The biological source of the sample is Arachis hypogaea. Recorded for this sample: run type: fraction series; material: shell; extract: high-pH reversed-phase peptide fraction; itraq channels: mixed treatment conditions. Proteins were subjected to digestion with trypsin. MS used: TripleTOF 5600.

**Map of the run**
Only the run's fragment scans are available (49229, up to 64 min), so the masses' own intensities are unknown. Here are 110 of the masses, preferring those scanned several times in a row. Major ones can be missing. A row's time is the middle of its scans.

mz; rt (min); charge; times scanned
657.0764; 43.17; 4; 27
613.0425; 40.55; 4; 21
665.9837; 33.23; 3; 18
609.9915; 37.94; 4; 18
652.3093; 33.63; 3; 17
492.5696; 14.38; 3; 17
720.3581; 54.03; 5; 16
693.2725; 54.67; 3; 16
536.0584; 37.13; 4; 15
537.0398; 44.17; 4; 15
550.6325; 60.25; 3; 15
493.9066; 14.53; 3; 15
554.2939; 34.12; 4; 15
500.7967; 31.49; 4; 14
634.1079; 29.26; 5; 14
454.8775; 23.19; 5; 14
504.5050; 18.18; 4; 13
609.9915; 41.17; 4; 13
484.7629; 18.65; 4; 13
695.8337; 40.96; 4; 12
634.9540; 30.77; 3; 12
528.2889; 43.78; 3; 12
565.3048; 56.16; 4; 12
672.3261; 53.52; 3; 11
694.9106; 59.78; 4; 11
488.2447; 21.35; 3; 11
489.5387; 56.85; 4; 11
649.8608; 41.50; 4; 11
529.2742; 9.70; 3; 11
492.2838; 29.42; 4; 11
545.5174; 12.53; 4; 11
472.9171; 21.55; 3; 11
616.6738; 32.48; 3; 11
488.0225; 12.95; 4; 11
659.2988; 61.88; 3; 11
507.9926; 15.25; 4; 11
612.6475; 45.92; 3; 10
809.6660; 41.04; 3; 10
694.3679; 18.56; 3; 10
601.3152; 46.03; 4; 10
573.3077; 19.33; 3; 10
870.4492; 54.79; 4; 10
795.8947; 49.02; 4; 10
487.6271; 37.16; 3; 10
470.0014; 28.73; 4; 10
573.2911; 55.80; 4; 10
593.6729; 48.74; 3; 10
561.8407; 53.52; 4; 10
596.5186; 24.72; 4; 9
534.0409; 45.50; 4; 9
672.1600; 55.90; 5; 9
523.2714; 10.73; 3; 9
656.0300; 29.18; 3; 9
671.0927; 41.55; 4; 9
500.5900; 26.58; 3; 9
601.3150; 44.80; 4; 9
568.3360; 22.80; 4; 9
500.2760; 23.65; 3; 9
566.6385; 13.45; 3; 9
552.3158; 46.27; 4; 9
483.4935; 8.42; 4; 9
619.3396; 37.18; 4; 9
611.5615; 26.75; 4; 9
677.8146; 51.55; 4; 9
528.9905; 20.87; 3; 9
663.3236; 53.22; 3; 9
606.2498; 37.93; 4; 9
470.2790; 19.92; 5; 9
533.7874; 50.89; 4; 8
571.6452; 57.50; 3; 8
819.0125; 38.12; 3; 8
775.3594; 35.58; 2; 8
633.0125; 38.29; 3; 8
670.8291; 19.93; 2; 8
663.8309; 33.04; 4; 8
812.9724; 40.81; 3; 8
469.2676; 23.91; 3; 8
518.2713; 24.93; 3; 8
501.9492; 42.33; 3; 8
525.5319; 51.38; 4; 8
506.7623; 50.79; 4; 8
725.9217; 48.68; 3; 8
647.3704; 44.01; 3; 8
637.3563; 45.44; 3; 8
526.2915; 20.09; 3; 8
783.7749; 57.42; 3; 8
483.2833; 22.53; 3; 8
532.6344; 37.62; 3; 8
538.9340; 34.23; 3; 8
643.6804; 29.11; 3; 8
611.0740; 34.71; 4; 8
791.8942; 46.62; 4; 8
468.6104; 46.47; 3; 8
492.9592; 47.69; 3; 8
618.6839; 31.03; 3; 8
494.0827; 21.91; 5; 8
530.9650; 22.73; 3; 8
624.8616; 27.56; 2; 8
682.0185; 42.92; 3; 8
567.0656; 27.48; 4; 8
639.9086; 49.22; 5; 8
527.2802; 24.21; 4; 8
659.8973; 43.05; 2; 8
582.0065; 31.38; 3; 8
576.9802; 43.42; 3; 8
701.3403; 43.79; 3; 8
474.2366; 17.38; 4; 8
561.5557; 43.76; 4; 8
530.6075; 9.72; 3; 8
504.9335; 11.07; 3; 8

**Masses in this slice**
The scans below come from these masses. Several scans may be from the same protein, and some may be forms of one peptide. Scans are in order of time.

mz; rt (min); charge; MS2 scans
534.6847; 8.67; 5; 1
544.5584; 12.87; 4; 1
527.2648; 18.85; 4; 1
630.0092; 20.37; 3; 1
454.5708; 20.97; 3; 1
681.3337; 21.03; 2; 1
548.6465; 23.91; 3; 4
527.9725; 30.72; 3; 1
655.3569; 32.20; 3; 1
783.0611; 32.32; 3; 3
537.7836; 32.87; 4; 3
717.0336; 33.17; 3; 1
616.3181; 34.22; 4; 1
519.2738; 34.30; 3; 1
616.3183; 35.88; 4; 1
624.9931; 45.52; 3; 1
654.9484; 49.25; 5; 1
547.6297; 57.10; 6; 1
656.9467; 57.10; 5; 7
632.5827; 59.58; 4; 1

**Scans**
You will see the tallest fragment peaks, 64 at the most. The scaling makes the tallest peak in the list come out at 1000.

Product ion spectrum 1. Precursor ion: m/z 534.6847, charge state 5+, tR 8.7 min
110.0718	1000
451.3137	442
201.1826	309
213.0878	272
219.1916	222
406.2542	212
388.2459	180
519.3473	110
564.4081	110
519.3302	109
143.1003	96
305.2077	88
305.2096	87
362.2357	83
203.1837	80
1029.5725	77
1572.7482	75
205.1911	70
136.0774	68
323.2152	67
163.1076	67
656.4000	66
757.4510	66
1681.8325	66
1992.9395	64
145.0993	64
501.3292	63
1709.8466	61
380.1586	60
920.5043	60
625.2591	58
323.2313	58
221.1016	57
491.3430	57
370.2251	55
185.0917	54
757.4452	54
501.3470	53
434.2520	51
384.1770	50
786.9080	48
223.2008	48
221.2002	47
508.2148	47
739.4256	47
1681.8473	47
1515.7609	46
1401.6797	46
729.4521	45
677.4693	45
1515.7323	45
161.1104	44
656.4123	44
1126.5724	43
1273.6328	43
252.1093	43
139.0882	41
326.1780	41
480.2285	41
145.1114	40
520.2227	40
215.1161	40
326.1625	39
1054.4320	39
Labelled peaks: 110.07 (H immonium), 451.31 (y1+), 213.09 (internal PD), 406.25 (b1+), 388.25 (y4-NH3++), 519.35 (b2+), 564.41 (y2+), 305.21 (intact tag), 1572.75 (b13+), 136.08 (Y immonium), 656.40 (b3+), 757.45 (b4+), 1681.83 (a14+), 1992.94 (b17+), 501.33 (b2-H2O+), 1709.85 (b14+), 920.50 (b5+), 491.34 (a2+), 370.23 (b4-H2O++), 185.09 (internal PD-CO), 786.91 (b13++), 739.43 (b4-H2O+), 1515.76 (b12+), 1401.68 (b10+), 729.45 (a4+), 677.47 (y3+), 1126.57 (b7-H2O+), 1273.63 (b8+), 252.11 (internal GGH)
Peptide candidates:
- (+304.21)-TIHTYHSEGAGGGHAPDIIK(+304.21) [99%]
Source protein: urease (Ahy_A10g050566, A0A445B9Q6)

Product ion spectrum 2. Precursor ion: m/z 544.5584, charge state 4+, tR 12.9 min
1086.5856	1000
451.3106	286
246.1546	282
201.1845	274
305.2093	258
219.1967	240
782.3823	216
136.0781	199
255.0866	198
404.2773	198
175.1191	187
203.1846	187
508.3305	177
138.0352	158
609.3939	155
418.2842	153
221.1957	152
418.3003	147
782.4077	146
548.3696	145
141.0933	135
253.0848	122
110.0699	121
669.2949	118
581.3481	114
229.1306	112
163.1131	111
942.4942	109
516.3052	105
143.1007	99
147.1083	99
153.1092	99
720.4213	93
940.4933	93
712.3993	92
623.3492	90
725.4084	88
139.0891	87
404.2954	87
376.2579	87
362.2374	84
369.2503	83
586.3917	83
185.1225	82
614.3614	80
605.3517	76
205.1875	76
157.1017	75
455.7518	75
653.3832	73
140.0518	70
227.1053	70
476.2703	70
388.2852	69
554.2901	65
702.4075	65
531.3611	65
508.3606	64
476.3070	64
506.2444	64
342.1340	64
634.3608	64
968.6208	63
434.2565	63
Labelled peaks: 305.21 (intact tag), 175.12 (y1+), 110.07 (H immonium), 516.31 (y4+), 362.24 (b1+), 653.38 (y5+), 476.27 (b2+), 554.29 (y9++), 634.36 (b4+)
Peptide candidates:
- (+304.21)-GNSAK(+304.21)PEDLHDIIR as its M+2 isotope [85%]
Source protein: urease (Ahy_A10g050566, A0A445B9Q6)

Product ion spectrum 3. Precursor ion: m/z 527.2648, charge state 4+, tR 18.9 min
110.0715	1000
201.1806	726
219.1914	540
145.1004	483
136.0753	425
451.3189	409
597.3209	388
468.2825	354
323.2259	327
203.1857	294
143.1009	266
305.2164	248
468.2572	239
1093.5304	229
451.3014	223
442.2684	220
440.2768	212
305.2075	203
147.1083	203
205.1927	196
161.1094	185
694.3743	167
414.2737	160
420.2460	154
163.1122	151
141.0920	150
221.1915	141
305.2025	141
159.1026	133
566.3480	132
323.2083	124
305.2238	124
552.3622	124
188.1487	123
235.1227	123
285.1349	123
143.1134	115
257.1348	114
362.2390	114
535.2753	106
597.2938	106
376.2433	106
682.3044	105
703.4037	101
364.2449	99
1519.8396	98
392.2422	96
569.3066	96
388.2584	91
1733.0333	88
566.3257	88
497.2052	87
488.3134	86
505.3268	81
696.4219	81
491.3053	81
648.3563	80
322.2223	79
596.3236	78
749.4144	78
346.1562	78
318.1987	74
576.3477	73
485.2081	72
Labelled peaks: 110.07 (H immonium), 136.08 (Y immonium), 451.32 (y1+), 597.32 (b2+), 468.28 (b1+), 305.22 (intact tag), 1093.53 (b6+), 694.37 (b3+), 566.35 (y2+), 703.40 (y3+)
Peptide candidates:
- (+304.21)-YEPHFDYFHDK(+304.21) [99%]
Source protein: procollagen-proline 4-dioxygenase (Ahy_A10g047760, A0A445B3F9)

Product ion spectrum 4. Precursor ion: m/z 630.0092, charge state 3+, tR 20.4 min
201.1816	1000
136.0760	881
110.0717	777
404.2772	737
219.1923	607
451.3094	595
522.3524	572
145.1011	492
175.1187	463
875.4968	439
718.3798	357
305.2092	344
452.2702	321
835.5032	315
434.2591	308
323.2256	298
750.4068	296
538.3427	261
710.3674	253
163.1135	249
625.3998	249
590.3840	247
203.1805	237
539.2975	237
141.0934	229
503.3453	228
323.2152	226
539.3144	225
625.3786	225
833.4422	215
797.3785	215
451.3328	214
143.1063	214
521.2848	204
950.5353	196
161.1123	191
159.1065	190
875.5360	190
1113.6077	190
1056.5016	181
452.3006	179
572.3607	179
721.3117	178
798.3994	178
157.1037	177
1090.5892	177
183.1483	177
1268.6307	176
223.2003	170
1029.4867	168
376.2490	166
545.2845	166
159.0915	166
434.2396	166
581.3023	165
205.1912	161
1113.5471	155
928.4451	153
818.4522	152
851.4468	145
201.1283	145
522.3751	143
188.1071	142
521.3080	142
Labelled peaks: 136.08 (Y immonium), 404.28 (b1+), 451.31 (y1+), 522.35 (y2+), 875.50 (b6+), 305.21 (intact tag), 590.38 (b3+), 503.35 (b2+), 833.44 (y5-NH3+), 572.36 (b3-H2O+)
Peptide candidates:
- (+304.21)-VVSIDGYNDVAK(+304.21) [99%]
Source protein: Cysteine proteinase (Ahy_B10g101187, A0A444WYX4)
Probably mixed in: (+304.21)-EFESMQPLSSK(+304.21), 3+, precursor 630.99. Ions: 538.34 (y2+), 625.38 (y3+), 710.37 (b3+), 835.50 (y5+), 1056.50 (b6+)

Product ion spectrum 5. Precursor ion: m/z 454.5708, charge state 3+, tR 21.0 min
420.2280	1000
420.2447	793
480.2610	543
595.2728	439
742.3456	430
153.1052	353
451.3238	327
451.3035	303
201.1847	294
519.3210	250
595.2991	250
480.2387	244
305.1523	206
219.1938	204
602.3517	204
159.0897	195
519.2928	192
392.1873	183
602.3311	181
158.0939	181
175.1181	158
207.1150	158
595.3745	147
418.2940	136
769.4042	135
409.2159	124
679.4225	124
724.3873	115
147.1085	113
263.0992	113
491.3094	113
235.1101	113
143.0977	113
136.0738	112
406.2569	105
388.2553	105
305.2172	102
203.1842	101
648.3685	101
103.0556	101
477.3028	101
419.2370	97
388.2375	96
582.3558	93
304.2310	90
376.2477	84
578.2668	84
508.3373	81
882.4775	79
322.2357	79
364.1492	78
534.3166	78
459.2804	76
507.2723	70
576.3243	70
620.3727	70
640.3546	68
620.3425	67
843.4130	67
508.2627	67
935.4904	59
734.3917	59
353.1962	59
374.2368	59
Labelled peaks: 420.24 (b1+), 480.26 (y4+), 595.27 (y5+), 742.35 (y6+), 519.32 (b2+), 305.15 (y2-NH3+), 602.35 (b3-H2O+), 392.19 (y3-NH3+), 158.09 (y1-NH3+), 175.12 (y1+), 409.22 (y3+), 491.31 (a2+), 305.22 (intact tag), 578.27 (y5-NH3+), 882.48 (b5+), 364.15 (internal TFD), 620.34 (b3+), 843.41 (y7+), 935.49 (b6-H2O+)
Peptide candidates:
- (+304.21)-DVTFDASFR [99%]
Source protein: Phospholipase A-2-activating protein (Ahy_B03g068150, A0A445A8S8)

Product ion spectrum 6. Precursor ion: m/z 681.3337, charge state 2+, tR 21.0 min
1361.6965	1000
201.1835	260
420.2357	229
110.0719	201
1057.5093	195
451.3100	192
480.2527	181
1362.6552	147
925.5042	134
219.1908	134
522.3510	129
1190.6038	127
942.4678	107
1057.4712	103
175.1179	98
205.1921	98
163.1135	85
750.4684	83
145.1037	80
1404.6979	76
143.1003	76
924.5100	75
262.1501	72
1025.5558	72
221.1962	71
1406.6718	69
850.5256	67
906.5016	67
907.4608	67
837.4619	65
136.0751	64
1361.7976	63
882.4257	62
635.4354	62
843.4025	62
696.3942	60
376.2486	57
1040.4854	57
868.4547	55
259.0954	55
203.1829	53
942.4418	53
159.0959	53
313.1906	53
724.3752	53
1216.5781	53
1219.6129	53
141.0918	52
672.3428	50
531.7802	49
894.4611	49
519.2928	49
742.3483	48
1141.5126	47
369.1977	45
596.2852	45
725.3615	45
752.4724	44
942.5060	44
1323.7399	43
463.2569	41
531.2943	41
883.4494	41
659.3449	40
The same neutral mass as scan 5, in a different charge state and at about the same time. Shared peaks include that scan's b1+, y1+, y4+, y6+ and y7+.
Labelled peaks: 1361.70 (precursor+), 420.24 (b1+), 480.25 (y4+), 942.47 (y8+), 175.12 (y1+), 882.43 (b5+), 843.40 (y7+), 1040.49 (b7+), 672.34 (precursor-H2O++), 519.29 (b2+), 742.35 (y6+)
Peptide candidates:
- (+304.21)-DVTFDASFR [99%]
Source protein: Phospholipase A-2-activating protein (Ahy_B03g068150, A0A445A8S8)

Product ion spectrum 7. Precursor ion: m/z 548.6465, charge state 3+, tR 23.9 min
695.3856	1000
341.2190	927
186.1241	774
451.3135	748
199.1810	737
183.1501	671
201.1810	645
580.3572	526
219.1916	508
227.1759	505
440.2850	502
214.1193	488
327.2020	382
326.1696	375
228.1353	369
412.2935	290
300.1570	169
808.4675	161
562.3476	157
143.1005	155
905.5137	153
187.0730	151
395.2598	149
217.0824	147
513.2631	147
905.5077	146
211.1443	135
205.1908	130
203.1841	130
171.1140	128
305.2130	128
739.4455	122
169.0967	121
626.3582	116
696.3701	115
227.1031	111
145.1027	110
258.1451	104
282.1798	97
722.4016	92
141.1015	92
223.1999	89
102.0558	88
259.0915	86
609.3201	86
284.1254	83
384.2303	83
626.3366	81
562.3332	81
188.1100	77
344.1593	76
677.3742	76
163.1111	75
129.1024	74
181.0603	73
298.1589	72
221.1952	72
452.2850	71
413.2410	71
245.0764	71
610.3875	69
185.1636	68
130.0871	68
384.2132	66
Labelled peaks: 695.39 (y3+), 341.22 (b3+), 186.12 (internal NV-CO), 451.31 (y1+), 199.18 (a2+), 183.15 (internal PI-CO), 580.36 (y2+), 227.18 (b2+), 440.29 (b4+), 214.12 (internal NV), 327.20 (internal INV), 326.17 (internal PID), 228.14 (internal IN), 412.29 (a4+), 300.16 (internal IGE), 808.47 (y4+), 562.35 (y2-H2O+), 905.51 (y5+), 187.07 (internal GE), 217.08 (internal DE-CO), 211.14 (internal PI), 171.11 (internal IG), 305.21 (intact tag), 739.45 (b7+), 227.10 (internal EP), 722.40 (b7-NH3+), 102.06 (E immonium), 284.13 (internal GEP), 677.37 (y3-H2O+), 245.08 (internal DE), 610.39 (b6+)
Peptide candidates:
- IINVIGEPIDEK(+304.21) [99%]
Source protein: ATP synthase subunit beta (Ahy_B09g099922, A0A444XW75)

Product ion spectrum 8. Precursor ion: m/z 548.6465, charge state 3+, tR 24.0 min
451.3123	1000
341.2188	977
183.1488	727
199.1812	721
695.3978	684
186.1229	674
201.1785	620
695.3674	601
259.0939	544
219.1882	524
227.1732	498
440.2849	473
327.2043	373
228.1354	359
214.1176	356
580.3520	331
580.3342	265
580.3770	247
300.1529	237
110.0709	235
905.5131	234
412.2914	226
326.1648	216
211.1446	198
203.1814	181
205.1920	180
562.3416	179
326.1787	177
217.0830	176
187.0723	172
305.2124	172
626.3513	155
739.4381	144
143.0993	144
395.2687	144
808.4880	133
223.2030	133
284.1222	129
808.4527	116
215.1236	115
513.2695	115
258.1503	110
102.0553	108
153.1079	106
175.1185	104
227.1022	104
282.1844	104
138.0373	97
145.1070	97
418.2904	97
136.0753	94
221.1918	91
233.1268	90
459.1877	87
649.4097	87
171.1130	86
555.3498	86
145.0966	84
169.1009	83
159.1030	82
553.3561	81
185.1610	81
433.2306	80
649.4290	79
The same precursor as scan 7 and at about the same time. Recurring here: scan 7's b2+, b3+, b4+, b7+, y1+, y2+, y3+ and y5+.
Labelled peaks: 451.31 (y1+), 341.22 (b3+), 199.18 (a2+), 695.40 (y3+), 227.17 (b2+), 440.28 (b4+), 327.20 (internal INV), 580.35 (y2+), 300.15 (internal IGE), 905.51 (y5+), 412.29 (a4+), 326.16 (internal PID), 562.34 (y2-H2O+), 305.21 (intact tag), 739.44 (b7+), 808.49 (y4+), 284.12 (internal GEP), 102.06 (E immonium), 553.36 (b5+)
Peptide candidates:
- IINVIGEPIDEK(+304.21) [99%]
Source protein: ATP synthase subunit beta (Ahy_B09g099922, A0A444XW75)

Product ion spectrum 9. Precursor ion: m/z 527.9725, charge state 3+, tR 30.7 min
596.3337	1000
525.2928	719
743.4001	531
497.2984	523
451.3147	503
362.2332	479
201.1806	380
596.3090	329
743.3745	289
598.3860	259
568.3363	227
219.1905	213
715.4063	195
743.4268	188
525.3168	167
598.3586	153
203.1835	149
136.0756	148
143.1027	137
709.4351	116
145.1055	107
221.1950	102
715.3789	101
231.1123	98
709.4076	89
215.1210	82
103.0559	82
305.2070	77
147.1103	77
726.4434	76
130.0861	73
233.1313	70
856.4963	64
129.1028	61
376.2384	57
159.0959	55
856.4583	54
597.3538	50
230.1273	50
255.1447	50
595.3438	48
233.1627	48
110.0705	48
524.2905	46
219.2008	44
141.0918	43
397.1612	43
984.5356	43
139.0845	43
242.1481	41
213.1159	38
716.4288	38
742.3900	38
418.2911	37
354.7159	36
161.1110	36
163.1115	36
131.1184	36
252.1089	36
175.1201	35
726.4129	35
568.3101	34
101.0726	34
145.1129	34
Labelled peaks: 596.33 (b3+), 525.29 (b2+), 743.40 (b4+), 497.30 (a2+), 451.31 (y1+), 362.23 (b1+), 598.39 (y2+), 568.34 (a3+), 715.41 (a4+), 136.08 (Y immonium), 305.21 (intact tag), 726.44 (y3+), 984.54 (b6+), 242.15 (internal IQ), 101.07 (Q immonium)
Peptide candidates:
- (+304.21)-GYAFIQFK(+304.21) [99%]
Source protein: RRM domain-containing protein (Ahy_A07g031546, A0A445C4D6)

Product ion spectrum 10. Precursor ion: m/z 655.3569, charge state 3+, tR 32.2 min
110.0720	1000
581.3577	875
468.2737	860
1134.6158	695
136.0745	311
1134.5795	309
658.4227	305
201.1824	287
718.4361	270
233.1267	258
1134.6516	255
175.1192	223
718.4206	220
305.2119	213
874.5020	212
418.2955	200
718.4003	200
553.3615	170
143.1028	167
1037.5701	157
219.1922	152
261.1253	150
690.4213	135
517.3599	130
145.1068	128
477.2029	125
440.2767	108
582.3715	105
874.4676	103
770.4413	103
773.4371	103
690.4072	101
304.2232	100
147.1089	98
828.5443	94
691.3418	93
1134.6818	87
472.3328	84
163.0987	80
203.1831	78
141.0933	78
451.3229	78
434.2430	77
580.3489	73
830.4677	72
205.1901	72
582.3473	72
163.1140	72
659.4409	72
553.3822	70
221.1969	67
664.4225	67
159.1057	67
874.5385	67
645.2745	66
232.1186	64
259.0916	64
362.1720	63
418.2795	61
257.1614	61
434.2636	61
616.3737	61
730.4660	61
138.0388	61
Labelled peaks: 175.12 (y1+), 305.21 (intact tag), 828.54 (y7+), 691.34 (b3+), 434.26 (b1+), 616.37 (y5+)
Peptide candidates:
- (+304.21)-EQEETSQVLTQVLR [85%]
Source protein: Uncharacterized protein (Ahy_B05g079200, A0A444Z977)

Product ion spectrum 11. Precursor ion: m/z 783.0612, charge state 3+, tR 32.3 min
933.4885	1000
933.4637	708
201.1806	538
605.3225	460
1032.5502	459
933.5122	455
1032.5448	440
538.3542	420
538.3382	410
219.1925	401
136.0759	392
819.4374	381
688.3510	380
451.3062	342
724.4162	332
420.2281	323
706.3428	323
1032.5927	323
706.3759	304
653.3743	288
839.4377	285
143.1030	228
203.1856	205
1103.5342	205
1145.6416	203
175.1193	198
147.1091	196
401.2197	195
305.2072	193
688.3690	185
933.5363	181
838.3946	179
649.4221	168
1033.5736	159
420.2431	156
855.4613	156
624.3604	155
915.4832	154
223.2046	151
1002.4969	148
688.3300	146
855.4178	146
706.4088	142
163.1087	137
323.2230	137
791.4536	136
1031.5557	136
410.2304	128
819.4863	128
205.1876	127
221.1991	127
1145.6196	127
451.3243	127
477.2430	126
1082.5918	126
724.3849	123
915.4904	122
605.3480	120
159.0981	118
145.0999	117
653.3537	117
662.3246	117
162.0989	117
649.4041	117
Labelled peaks: 136.08 (Y immonium), 649.42 (y3+), 624.36 (b3+), 855.42 (b5+), 451.32 (y1+), 1082.59 (b7+)
Peptide candidates:
- (+304.21)-YGVC(+57.02)AINYMASYPTK(+304.21) as its M+1 isotope [60%]
Source protein: Cysteine proteinase (Ahy_B10g101187, A0A444WYX4), if the peptide is right

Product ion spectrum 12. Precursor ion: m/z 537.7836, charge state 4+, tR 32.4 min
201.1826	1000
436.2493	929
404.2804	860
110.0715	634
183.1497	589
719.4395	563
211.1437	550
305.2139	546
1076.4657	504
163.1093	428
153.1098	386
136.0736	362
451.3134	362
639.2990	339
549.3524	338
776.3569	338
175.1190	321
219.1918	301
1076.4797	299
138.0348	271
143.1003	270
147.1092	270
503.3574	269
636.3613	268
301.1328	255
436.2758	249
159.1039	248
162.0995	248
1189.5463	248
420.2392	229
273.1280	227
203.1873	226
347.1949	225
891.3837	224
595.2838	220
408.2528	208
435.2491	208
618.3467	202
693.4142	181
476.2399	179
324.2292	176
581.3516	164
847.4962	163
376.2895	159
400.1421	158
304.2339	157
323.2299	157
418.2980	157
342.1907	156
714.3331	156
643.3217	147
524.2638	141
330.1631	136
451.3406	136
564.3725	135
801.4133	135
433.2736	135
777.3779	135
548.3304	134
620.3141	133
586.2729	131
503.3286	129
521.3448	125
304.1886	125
Labelled peaks: 436.25 (b1+), 110.07 (H immonium), 305.21 (intact tag), 136.07 (Y immonium), 639.30 (y5+), 776.36 (y6+), 175.12 (y1+), 1076.48 (y9+), 636.36 (b3+), 1189.55 (y10+), 347.19 (y3+), 891.38 (y7+), 595.28 (y10++), 408.25 (a1+), 618.35 (b3-H2O+), 476.24 (y4+), 324.23 (internal PLI), 643.32 (y11-NH3++), 586.27 (y10-H2O++), 521.34 (a2+)
Peptide candidates:
- (+304.21)-MLSPLILGQDHYETAR [99%]
Source protein: ATP synthase subunit beta (Ahy_B09g099922, A0A444XW75)

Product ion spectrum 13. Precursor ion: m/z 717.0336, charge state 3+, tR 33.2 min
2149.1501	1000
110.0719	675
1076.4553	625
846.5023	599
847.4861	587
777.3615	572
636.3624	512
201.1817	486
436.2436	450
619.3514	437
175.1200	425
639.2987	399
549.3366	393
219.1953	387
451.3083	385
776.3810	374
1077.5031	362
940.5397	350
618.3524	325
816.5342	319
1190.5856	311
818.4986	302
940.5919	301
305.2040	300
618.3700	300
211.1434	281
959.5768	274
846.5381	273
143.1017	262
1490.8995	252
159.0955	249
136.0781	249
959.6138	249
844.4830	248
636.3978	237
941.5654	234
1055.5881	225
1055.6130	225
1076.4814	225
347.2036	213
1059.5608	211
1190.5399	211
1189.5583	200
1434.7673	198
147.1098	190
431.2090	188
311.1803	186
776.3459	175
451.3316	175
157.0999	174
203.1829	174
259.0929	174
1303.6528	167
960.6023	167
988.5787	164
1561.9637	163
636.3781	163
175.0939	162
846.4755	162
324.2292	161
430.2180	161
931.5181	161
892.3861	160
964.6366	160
Labelled peaks: 110.07 (H immonium), 846.50 (b5+), 636.36 (b3+), 436.24 (b1+), 619.35 (b3-H2O+ M+1), 175.12 (y1+), 639.30 (y5+), 549.34 (b2+), 776.38 (y6+), 618.35 (b3-H2O+), 818.50 (a5+), 959.58 (b6+), 136.08 (Y immonium), 941.57 (b6-H2O+), 1076.48 (y9+), 347.20 (y3+), 1189.56 (y10+), 324.23 (internal PLI)
Peptide candidates:
- (+304.21)-MLSPLILGQDHYETAR as its M+1 isotope [85%]
Source protein: ATP synthase subunit beta (Ahy_B09g099922, A0A444XW75)

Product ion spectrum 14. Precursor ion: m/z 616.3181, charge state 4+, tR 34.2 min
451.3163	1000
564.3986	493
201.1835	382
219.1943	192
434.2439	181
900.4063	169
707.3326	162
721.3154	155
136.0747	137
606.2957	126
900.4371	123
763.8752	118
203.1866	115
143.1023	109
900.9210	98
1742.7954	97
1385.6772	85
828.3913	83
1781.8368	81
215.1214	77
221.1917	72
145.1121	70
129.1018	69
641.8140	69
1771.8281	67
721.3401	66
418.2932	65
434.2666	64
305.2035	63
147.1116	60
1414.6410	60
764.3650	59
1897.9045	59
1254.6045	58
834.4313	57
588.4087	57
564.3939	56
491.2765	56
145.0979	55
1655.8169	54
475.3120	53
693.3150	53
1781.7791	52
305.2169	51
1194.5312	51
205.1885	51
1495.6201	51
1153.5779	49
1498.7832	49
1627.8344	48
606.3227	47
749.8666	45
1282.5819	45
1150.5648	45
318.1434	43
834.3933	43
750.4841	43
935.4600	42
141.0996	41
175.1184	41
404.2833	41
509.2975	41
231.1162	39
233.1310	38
Labelled peaks: 451.32 (y1+), 564.40 (y2+), 434.24 (b1+), 707.33 (b9++), 136.07 (Y immonium), 606.30 (b3+), 900.44 (b13++), 763.88 (b10++), 1742.80 (b12+), 828.39 (b11++), 1781.84 (b13-H2O+), 641.81 (b8++), 721.34 (b4+), 764.37 (b10++ M+1), 834.43 (b5+), 491.28 (b2+), 1655.82 (b11+), 305.22 (intact tag), 1153.58 (b7+), 1282.58 (b8+)
Peptide candidates:
- (+304.21)-EGN(+0.98)DLYREMIESGVIK(+304.21) [99%]
Source protein: ATP synthase subunit beta (Ahy_B09g099922, A0A444XW75)

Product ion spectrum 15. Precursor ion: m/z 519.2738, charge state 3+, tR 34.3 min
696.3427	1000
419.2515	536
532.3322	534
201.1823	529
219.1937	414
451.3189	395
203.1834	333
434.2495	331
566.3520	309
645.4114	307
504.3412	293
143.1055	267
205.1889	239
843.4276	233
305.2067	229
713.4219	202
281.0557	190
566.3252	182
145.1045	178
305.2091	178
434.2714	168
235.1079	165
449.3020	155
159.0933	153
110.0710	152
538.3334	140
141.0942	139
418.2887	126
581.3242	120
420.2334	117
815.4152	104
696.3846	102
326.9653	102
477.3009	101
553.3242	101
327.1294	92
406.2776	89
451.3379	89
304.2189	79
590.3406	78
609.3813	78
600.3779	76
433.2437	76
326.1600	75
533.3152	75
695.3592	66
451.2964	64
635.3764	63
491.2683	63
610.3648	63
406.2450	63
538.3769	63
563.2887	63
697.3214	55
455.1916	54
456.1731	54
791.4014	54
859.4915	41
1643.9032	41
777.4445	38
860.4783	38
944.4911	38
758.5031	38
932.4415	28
Labelled peaks: 696.34 (b3+), 451.32 (y1+), 434.25 (b1+), 566.35 (y2+), 843.43 (b4+), 713.42 (y3+), 305.21 (intact tag), 581.32 (b2+), 815.42 (a4+), 696.38 (y3-NH3+), 553.32 (a2+), 406.25 (a1+), 860.48 (y4+)
Peptide candidates:
- (+304.21)-EFDFFDK(+304.21) [99%]
Source protein: 1-phosphatidylinositol 4-kinase (Ahy_A08g038202, A0A445BT37)

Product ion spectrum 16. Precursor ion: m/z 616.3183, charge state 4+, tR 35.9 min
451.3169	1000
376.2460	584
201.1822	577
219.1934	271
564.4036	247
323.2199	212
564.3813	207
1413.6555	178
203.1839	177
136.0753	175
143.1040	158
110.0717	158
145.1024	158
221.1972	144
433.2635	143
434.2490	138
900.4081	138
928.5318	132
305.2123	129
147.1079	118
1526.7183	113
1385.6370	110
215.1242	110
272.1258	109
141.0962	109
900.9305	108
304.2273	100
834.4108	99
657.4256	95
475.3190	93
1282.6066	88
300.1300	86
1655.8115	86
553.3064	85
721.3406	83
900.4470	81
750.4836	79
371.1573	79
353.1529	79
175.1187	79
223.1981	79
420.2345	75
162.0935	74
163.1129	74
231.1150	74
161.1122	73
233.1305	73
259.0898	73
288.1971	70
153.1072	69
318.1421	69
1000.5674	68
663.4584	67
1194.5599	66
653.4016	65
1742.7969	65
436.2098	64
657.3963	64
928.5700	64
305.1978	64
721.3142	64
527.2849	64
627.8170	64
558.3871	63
Same precursor as scan 14, but 2 min later. Shared peaks include that scan's b1+, b4+, b8+, b11+, b12+, y1+ and y2+.
Labelled peaks: 451.32 (y1+), 564.40 (y2+), 1413.66 (b9+), 136.08 (Y immonium), 434.25 (b1+), 900.41 (b13++), 305.21 (intact tag), 1526.72 (b10+), 834.41 (b5+), 1282.61 (b8+), 1655.81 (b11+), 721.34 (b4+), 663.46 (y3+), 1742.80 (b12+)
Peptide candidates:
- (+304.21)-EGN(+0.98)DLYREMIESGVIK(+304.21) [95%]
Source protein: ATP synthase subunit beta (Ahy_B09g099922, A0A444XW75)

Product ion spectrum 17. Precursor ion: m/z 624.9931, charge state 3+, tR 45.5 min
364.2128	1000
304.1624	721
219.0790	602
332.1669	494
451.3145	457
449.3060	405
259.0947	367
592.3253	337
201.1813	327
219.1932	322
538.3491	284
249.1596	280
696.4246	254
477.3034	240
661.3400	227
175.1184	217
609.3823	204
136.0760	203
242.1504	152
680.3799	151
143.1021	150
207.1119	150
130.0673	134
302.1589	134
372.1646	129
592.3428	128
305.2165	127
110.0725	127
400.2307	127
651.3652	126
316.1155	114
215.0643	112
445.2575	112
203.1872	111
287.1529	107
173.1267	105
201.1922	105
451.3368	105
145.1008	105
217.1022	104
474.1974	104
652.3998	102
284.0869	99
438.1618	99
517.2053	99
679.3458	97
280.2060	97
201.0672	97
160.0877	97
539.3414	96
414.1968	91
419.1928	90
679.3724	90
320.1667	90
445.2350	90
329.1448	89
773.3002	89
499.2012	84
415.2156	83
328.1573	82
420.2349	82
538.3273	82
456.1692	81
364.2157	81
Labelled peaks: no ion series assigned
Peptide candidates: no peptide assigned

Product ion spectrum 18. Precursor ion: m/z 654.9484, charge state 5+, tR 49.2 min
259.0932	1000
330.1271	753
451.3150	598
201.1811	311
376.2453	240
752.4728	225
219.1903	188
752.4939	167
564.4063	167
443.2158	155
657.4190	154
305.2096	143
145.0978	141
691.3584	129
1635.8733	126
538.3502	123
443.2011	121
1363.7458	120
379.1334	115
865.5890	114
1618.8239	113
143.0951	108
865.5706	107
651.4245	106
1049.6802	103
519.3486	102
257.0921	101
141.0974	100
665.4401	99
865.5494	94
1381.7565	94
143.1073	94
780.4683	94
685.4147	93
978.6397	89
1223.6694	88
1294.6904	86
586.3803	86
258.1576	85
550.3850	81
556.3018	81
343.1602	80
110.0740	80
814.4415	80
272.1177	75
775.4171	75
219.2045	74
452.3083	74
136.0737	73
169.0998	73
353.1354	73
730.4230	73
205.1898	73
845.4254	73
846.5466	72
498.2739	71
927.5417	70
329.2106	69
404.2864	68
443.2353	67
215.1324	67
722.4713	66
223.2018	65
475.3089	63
Labelled peaks: 451.32 (y1+), 305.21 (intact tag), 691.36 (b12++), 1635.87 (precursor++), 1363.75 (b12-H2O+), 1618.82 (b15-H2O+), 651.42 (y3+), 1381.76 (b12+), 780.47 (y4+), 1223.67 (b10+), 1294.69 (b11+), 550.39 (y2+), 343.16 (internal SPAS), 110.07 (H immonium), 272.12 (internal EAA), 775.42 (b14++), 404.29 (b1+), 475.31 (b2+)
Peptide candidates:
- (+304.21)-VAGSIHPGEAASPASLGMAAGAAVLETVK(+304.21) [90%]
Source protein: Thioredoxin domain-containing protein (Ahy_A03g011579, A0A445DR51)

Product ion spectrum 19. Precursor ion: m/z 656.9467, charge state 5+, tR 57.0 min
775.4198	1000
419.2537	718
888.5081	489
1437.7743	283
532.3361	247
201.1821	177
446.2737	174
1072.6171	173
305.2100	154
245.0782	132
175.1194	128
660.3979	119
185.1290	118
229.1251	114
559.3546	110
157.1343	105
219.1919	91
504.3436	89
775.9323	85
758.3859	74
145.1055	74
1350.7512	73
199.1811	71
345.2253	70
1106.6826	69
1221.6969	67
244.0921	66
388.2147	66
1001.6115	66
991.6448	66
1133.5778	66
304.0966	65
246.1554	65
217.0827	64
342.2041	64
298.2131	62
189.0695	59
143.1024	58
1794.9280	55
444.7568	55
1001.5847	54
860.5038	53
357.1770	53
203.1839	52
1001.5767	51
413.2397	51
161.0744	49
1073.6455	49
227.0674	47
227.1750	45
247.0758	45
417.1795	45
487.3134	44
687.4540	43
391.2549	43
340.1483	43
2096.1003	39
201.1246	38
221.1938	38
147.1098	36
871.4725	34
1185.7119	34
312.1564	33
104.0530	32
Labelled peaks: 775.42 (b4+), 419.25 (b1+), 888.51 (b5+), 1437.77 (y10+), 532.34 (b2+), 446.27 (y4+), 1072.62 (b7+), 305.21 (intact tag), 245.08 (internal DE), 175.12 (y1+), 660.40 (b3+), 185.13 (internal IA), 229.13 (y2-NH3+), 559.35 (y5+), 157.13 (internal IA-CO), 504.34 (a2+), 775.93 (y11++), 758.39 (b4-NH3+), 1350.75 (y9+), 199.18 (internal II-CO), 345.23 (y3+), 1106.68 (y7+), 1221.70 (y8+), 244.09 (internal QD), 991.64 (y6+), 304.10 (internal GMD), 246.16 (y2+), 217.08 (internal SE), 342.20 (internal DII), 298.21 (internal IIA), 189.07 (internal GM), 1794.93 (y13+), 1001.58 (b6+), 860.50 (a5+), 357.18 (internal LQD), 413.24 (internal DIIA), 161.07 (internal GM-CO), 227.07 (internal DE-H2O), 227.18 (internal II), 247.08 (internal MD), 417.18 (internal LGMD), 487.31 (y6-H2O++), 391.25 (a1+), 2096.10 (y16+), 201.12 (internal LS), 871.47 (b5-NH3+), 1185.71 (b8+), 104.05 (M immonium)
Peptide candidates:
- (+304.21)-NLQDIIAILGMDELSEDDK(+304.21)LTVAR [99%]
Source protein: ATP synthase subunit beta (Ahy_B09g099922, A0A444XW75)

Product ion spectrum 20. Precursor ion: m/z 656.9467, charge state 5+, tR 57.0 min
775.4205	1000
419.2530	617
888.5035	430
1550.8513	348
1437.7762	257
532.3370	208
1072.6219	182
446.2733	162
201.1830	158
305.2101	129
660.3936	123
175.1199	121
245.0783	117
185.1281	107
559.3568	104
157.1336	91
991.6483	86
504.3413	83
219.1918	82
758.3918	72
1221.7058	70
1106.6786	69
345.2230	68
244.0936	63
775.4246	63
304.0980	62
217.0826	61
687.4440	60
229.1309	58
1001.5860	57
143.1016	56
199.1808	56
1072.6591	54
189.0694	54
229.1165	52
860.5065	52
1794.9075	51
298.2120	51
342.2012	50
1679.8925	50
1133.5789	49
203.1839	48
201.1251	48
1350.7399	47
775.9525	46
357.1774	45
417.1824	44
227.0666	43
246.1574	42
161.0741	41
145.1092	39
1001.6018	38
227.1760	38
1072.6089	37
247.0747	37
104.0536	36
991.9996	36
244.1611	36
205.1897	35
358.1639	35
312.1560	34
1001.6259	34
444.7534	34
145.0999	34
Same precursor as scan 19 and at about the same time. The peaks in common include that scan's y4+, y5+, y6+, y7+, y8+, y9+, y10+ and y13+.
Labelled peaks: 419.25 (b1+), 888.50 (b5+), 1550.85 (y11+), 1437.78 (y10+), 532.34 (b2+), 1072.62 (b7+), 446.27 (y4+), 305.21 (intact tag), 660.39 (b3+), 175.12 (y1+), 245.08 (internal DE), 185.13 (internal IA), 559.36 (y5+), 157.13 (internal IA-CO), 991.65 (y6+), 504.34 (a2+), 758.39 (b4-NH3+), 1221.71 (y8+), 1106.68 (y7+), 345.22 (y3+), 244.09 (internal QD), 775.42 (b4+), 304.10 (internal GMD), 217.08 (internal SE), 229.13 (y2-NH3+), 1001.59 (b6+), 199.18 (internal II-CO), 189.07 (internal GM), 229.12 (internal DI), 860.51 (a5+), 1794.91 (y13+), 298.21 (internal IIA), 342.20 (internal DII), 1679.89 (y12+), 201.13 (internal LS), 1350.74 (y9+), 357.18 (internal LQD), 417.18 (internal LGMD), 227.07 (internal DE-H2O), 246.16 (y2+), 161.07 (internal GM-CO), 227.18 (internal II), 247.07 (internal MD), 104.05 (M immonium), 992.00 (y15++), 358.16 (internal DEL)
Peptide candidates:
- (+304.21)-NLQDIIAILGMDELSEDDK(+304.21)LTVAR [99%]
Source protein: ATP synthase subunit beta (Ahy_B09g099922, A0A444XW75)

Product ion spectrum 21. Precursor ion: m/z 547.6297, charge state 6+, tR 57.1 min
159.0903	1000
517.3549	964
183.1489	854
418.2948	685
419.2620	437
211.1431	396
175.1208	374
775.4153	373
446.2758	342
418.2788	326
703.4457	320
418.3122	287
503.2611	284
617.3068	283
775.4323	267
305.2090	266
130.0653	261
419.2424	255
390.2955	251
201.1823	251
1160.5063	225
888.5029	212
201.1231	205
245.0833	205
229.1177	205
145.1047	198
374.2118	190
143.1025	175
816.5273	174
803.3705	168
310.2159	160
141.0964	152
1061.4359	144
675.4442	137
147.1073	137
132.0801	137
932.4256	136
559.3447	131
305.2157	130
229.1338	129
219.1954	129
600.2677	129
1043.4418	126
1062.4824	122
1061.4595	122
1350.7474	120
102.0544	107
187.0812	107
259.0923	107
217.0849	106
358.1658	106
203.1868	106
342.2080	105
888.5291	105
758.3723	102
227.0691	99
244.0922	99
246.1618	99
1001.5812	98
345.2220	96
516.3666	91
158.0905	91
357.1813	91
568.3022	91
Same neutral mass as scan 19, at another charge and at about the same time. Recurring here: scan 19's b5+, b6+, y1+, y2+, y3+, y4+, y5+ and y9+.
Labelled peaks: 419.26 (b1+), 175.12 (y1+), 446.28 (y4+), 775.43 (b4+), 888.50 (b5+), 559.34 (y5+), 305.22 (intact tag), 229.13 (y2-NH3+), 1350.75 (y9+), 102.05 (E immonium), 758.37 (b4-NH3+), 246.16 (y2+), 1001.58 (b6+), 345.22 (y3+), 158.09 (y1-NH3+)
Peptide candidates:
- (+304.21)-NLQDIIAILGMDELSEDDK(+304.21)LTVAR [90%]
Source protein: ATP synthase subunit beta (Ahy_B09g099922, A0A444XW75)
Probably mixed in: (+304.21)-IVWIPIVEEWNEQAR, 4+, precursor 547.30. Ions: 374.21 (y3+), 503.26 (y4+), 617.31 (y5+), 703.45 (b3+), 803.37 (y6+), 816.53 (b4+), 932.43 (y7+), 1061.46 (y8+)

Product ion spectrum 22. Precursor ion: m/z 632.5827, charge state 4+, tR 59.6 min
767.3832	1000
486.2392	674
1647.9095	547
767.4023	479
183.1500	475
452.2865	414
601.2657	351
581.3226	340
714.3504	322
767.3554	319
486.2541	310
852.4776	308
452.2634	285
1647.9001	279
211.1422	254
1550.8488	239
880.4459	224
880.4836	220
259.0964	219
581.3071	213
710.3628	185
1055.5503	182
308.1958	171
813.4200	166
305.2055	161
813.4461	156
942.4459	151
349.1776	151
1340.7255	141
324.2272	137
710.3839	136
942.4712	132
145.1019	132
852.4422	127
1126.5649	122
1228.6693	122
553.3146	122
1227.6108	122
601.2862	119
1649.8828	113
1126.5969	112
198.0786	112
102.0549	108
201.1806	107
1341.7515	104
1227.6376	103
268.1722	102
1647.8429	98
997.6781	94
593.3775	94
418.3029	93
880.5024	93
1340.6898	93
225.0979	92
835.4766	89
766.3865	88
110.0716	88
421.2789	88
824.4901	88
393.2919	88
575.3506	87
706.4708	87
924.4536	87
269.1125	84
Labelled peaks: 767.38 (b4+), 486.24 (y4+), 1647.91 (y15+), 767.40 (y14-NH3++), 183.15 (internal LP-CO), 452.29 (b1+), 601.27 (y5+), 581.32 (b2+), 714.35 (y6+), 852.48 (a5+), 211.14 (internal LP), 1550.85 (y14+), 880.48 (b5+), 259.10 (internal EE), 710.36 (b3+), 1055.55 (y9+), 308.20 (internal LPP), 813.42 (y7+), 349.18 (y3+), 1340.73 (y12+), 324.23 (internal PIL), 942.47 (y8+), 553.31 (a2+), 1126.60 (y10+), 102.05 (E immonium), 1227.64 (y11+), 225.10 (internal HS), 110.07 (H immonium), 421.28 (internal LPPI), 924.45 (y8-H2O+)
Peptide candidates:
- (+304.21)-FEEGLPPILTALEVLDHSSR [99%]
Source protein: ATP synthase subunit beta (Ahy_B09g099922, A0A444XW75)

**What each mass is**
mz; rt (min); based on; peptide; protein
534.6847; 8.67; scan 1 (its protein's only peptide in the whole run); (+304.21)-TIHTYHSEGAGGGHAPDIIK(+304.21); urease (A0A445B9Q6) (rests on one peptide)
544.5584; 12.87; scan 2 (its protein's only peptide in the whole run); (+304.21)-GNSAK(+304.21)PEDLHDIIR as its M+2 isotope; urease (A0A445B9Q6) (rests on one peptide)
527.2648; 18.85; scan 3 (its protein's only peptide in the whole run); (+304.21)-YEPHFDYFHDK(+304.21); procollagen-proline 4-dioxygenase (A0A445B3F9) (rests on one peptide)
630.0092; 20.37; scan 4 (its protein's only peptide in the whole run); (+304.21)-VVSIDGYNDVAK(+304.21); Cysteine proteinase (A0A444WYX4) (rests on one peptide)
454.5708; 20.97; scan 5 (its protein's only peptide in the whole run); (+304.21)-DVTFDASFR; Phospholipase A-2-activating protein (A0A445A8S8) (rests on one peptide)
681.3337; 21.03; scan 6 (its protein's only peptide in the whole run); (+304.21)-DVTFDASFR; Phospholipase A-2-activating protein (A0A445A8S8) (rests on one peptide)
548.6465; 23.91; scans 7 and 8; IINVIGEPIDEK(+304.21); ATP synthase subunit beta (A0A444XW75)
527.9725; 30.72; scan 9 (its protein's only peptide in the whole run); (+304.21)-GYAFIQFK(+304.21); RRM domain-containing protein (A0A445C4D6) (rests on one peptide)
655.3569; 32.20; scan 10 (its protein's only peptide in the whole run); (+304.21)-EQEETSQVLTQVLR; Uncharacterized protein (A0A444Z977) (rests on one peptide)
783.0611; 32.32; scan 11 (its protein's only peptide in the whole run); (+304.21)-YGVC(+57.02)AINYMASYPTK(+304.21) as its M+1 isotope (uncertain); Cysteine proteinase (A0A444WYX4), if the peptide is right (rests on one peptide)
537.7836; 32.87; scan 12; (+304.21)-MLSPLILGQDHYETAR; ATP synthase subunit beta (A0A444XW75)
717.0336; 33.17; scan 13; (+304.21)-MLSPLILGQDHYETAR as its M+1 isotope; ATP synthase subunit beta (A0A444XW75)
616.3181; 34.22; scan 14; (+304.21)-EGN(+0.98)DLYREMIESGVIK(+304.21); ATP synthase subunit beta (A0A444XW75)
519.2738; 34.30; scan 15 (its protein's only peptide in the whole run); (+304.21)-EFDFFDK(+304.21); 1-phosphatidylinositol 4-kinase (A0A445BT37) (rests on one peptide)
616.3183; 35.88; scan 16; (+304.21)-EGN(+0.98)DLYREMIESGVIK(+304.21); ATP synthase subunit beta (A0A444XW75)
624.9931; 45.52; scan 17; not assigned; -
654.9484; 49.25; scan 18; (+304.21)-VAGSIHPGEAASPASLGMAAGAAVLETVK(+304.21); Thioredoxin domain-containing protein (A0A445DR51)
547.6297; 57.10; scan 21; (+304.21)-NLQDIIAILGMDELSEDDK(+304.21)LTVAR; ATP synthase subunit beta (A0A444XW75)
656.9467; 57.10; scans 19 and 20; (+304.21)-NLQDIIAILGMDELSEDDK(+304.21)LTVAR; ATP synthase subunit beta (A0A444XW75)
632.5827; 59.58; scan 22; (+304.21)-FEEGLPPILTALEVLDHSSR; ATP synthase subunit beta (A0A444XW75)

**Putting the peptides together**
- Scans 1 and 2: 2 peptides of urease (Ahy_A10g050566, A0A445B9Q6). These scans cover residues 521-534 and 603-622 of its 905 residues.
- Scans 7, 8, 12, 13, 14, 16, 19, 20, 21 and 22: 5 peptides of ATP synthase subunit beta (Ahy_B09g099922, A0A444XW75). These scans cover residues 104-123, 173-184, 281-296, 448-463 and 474-497 of its 570 residues.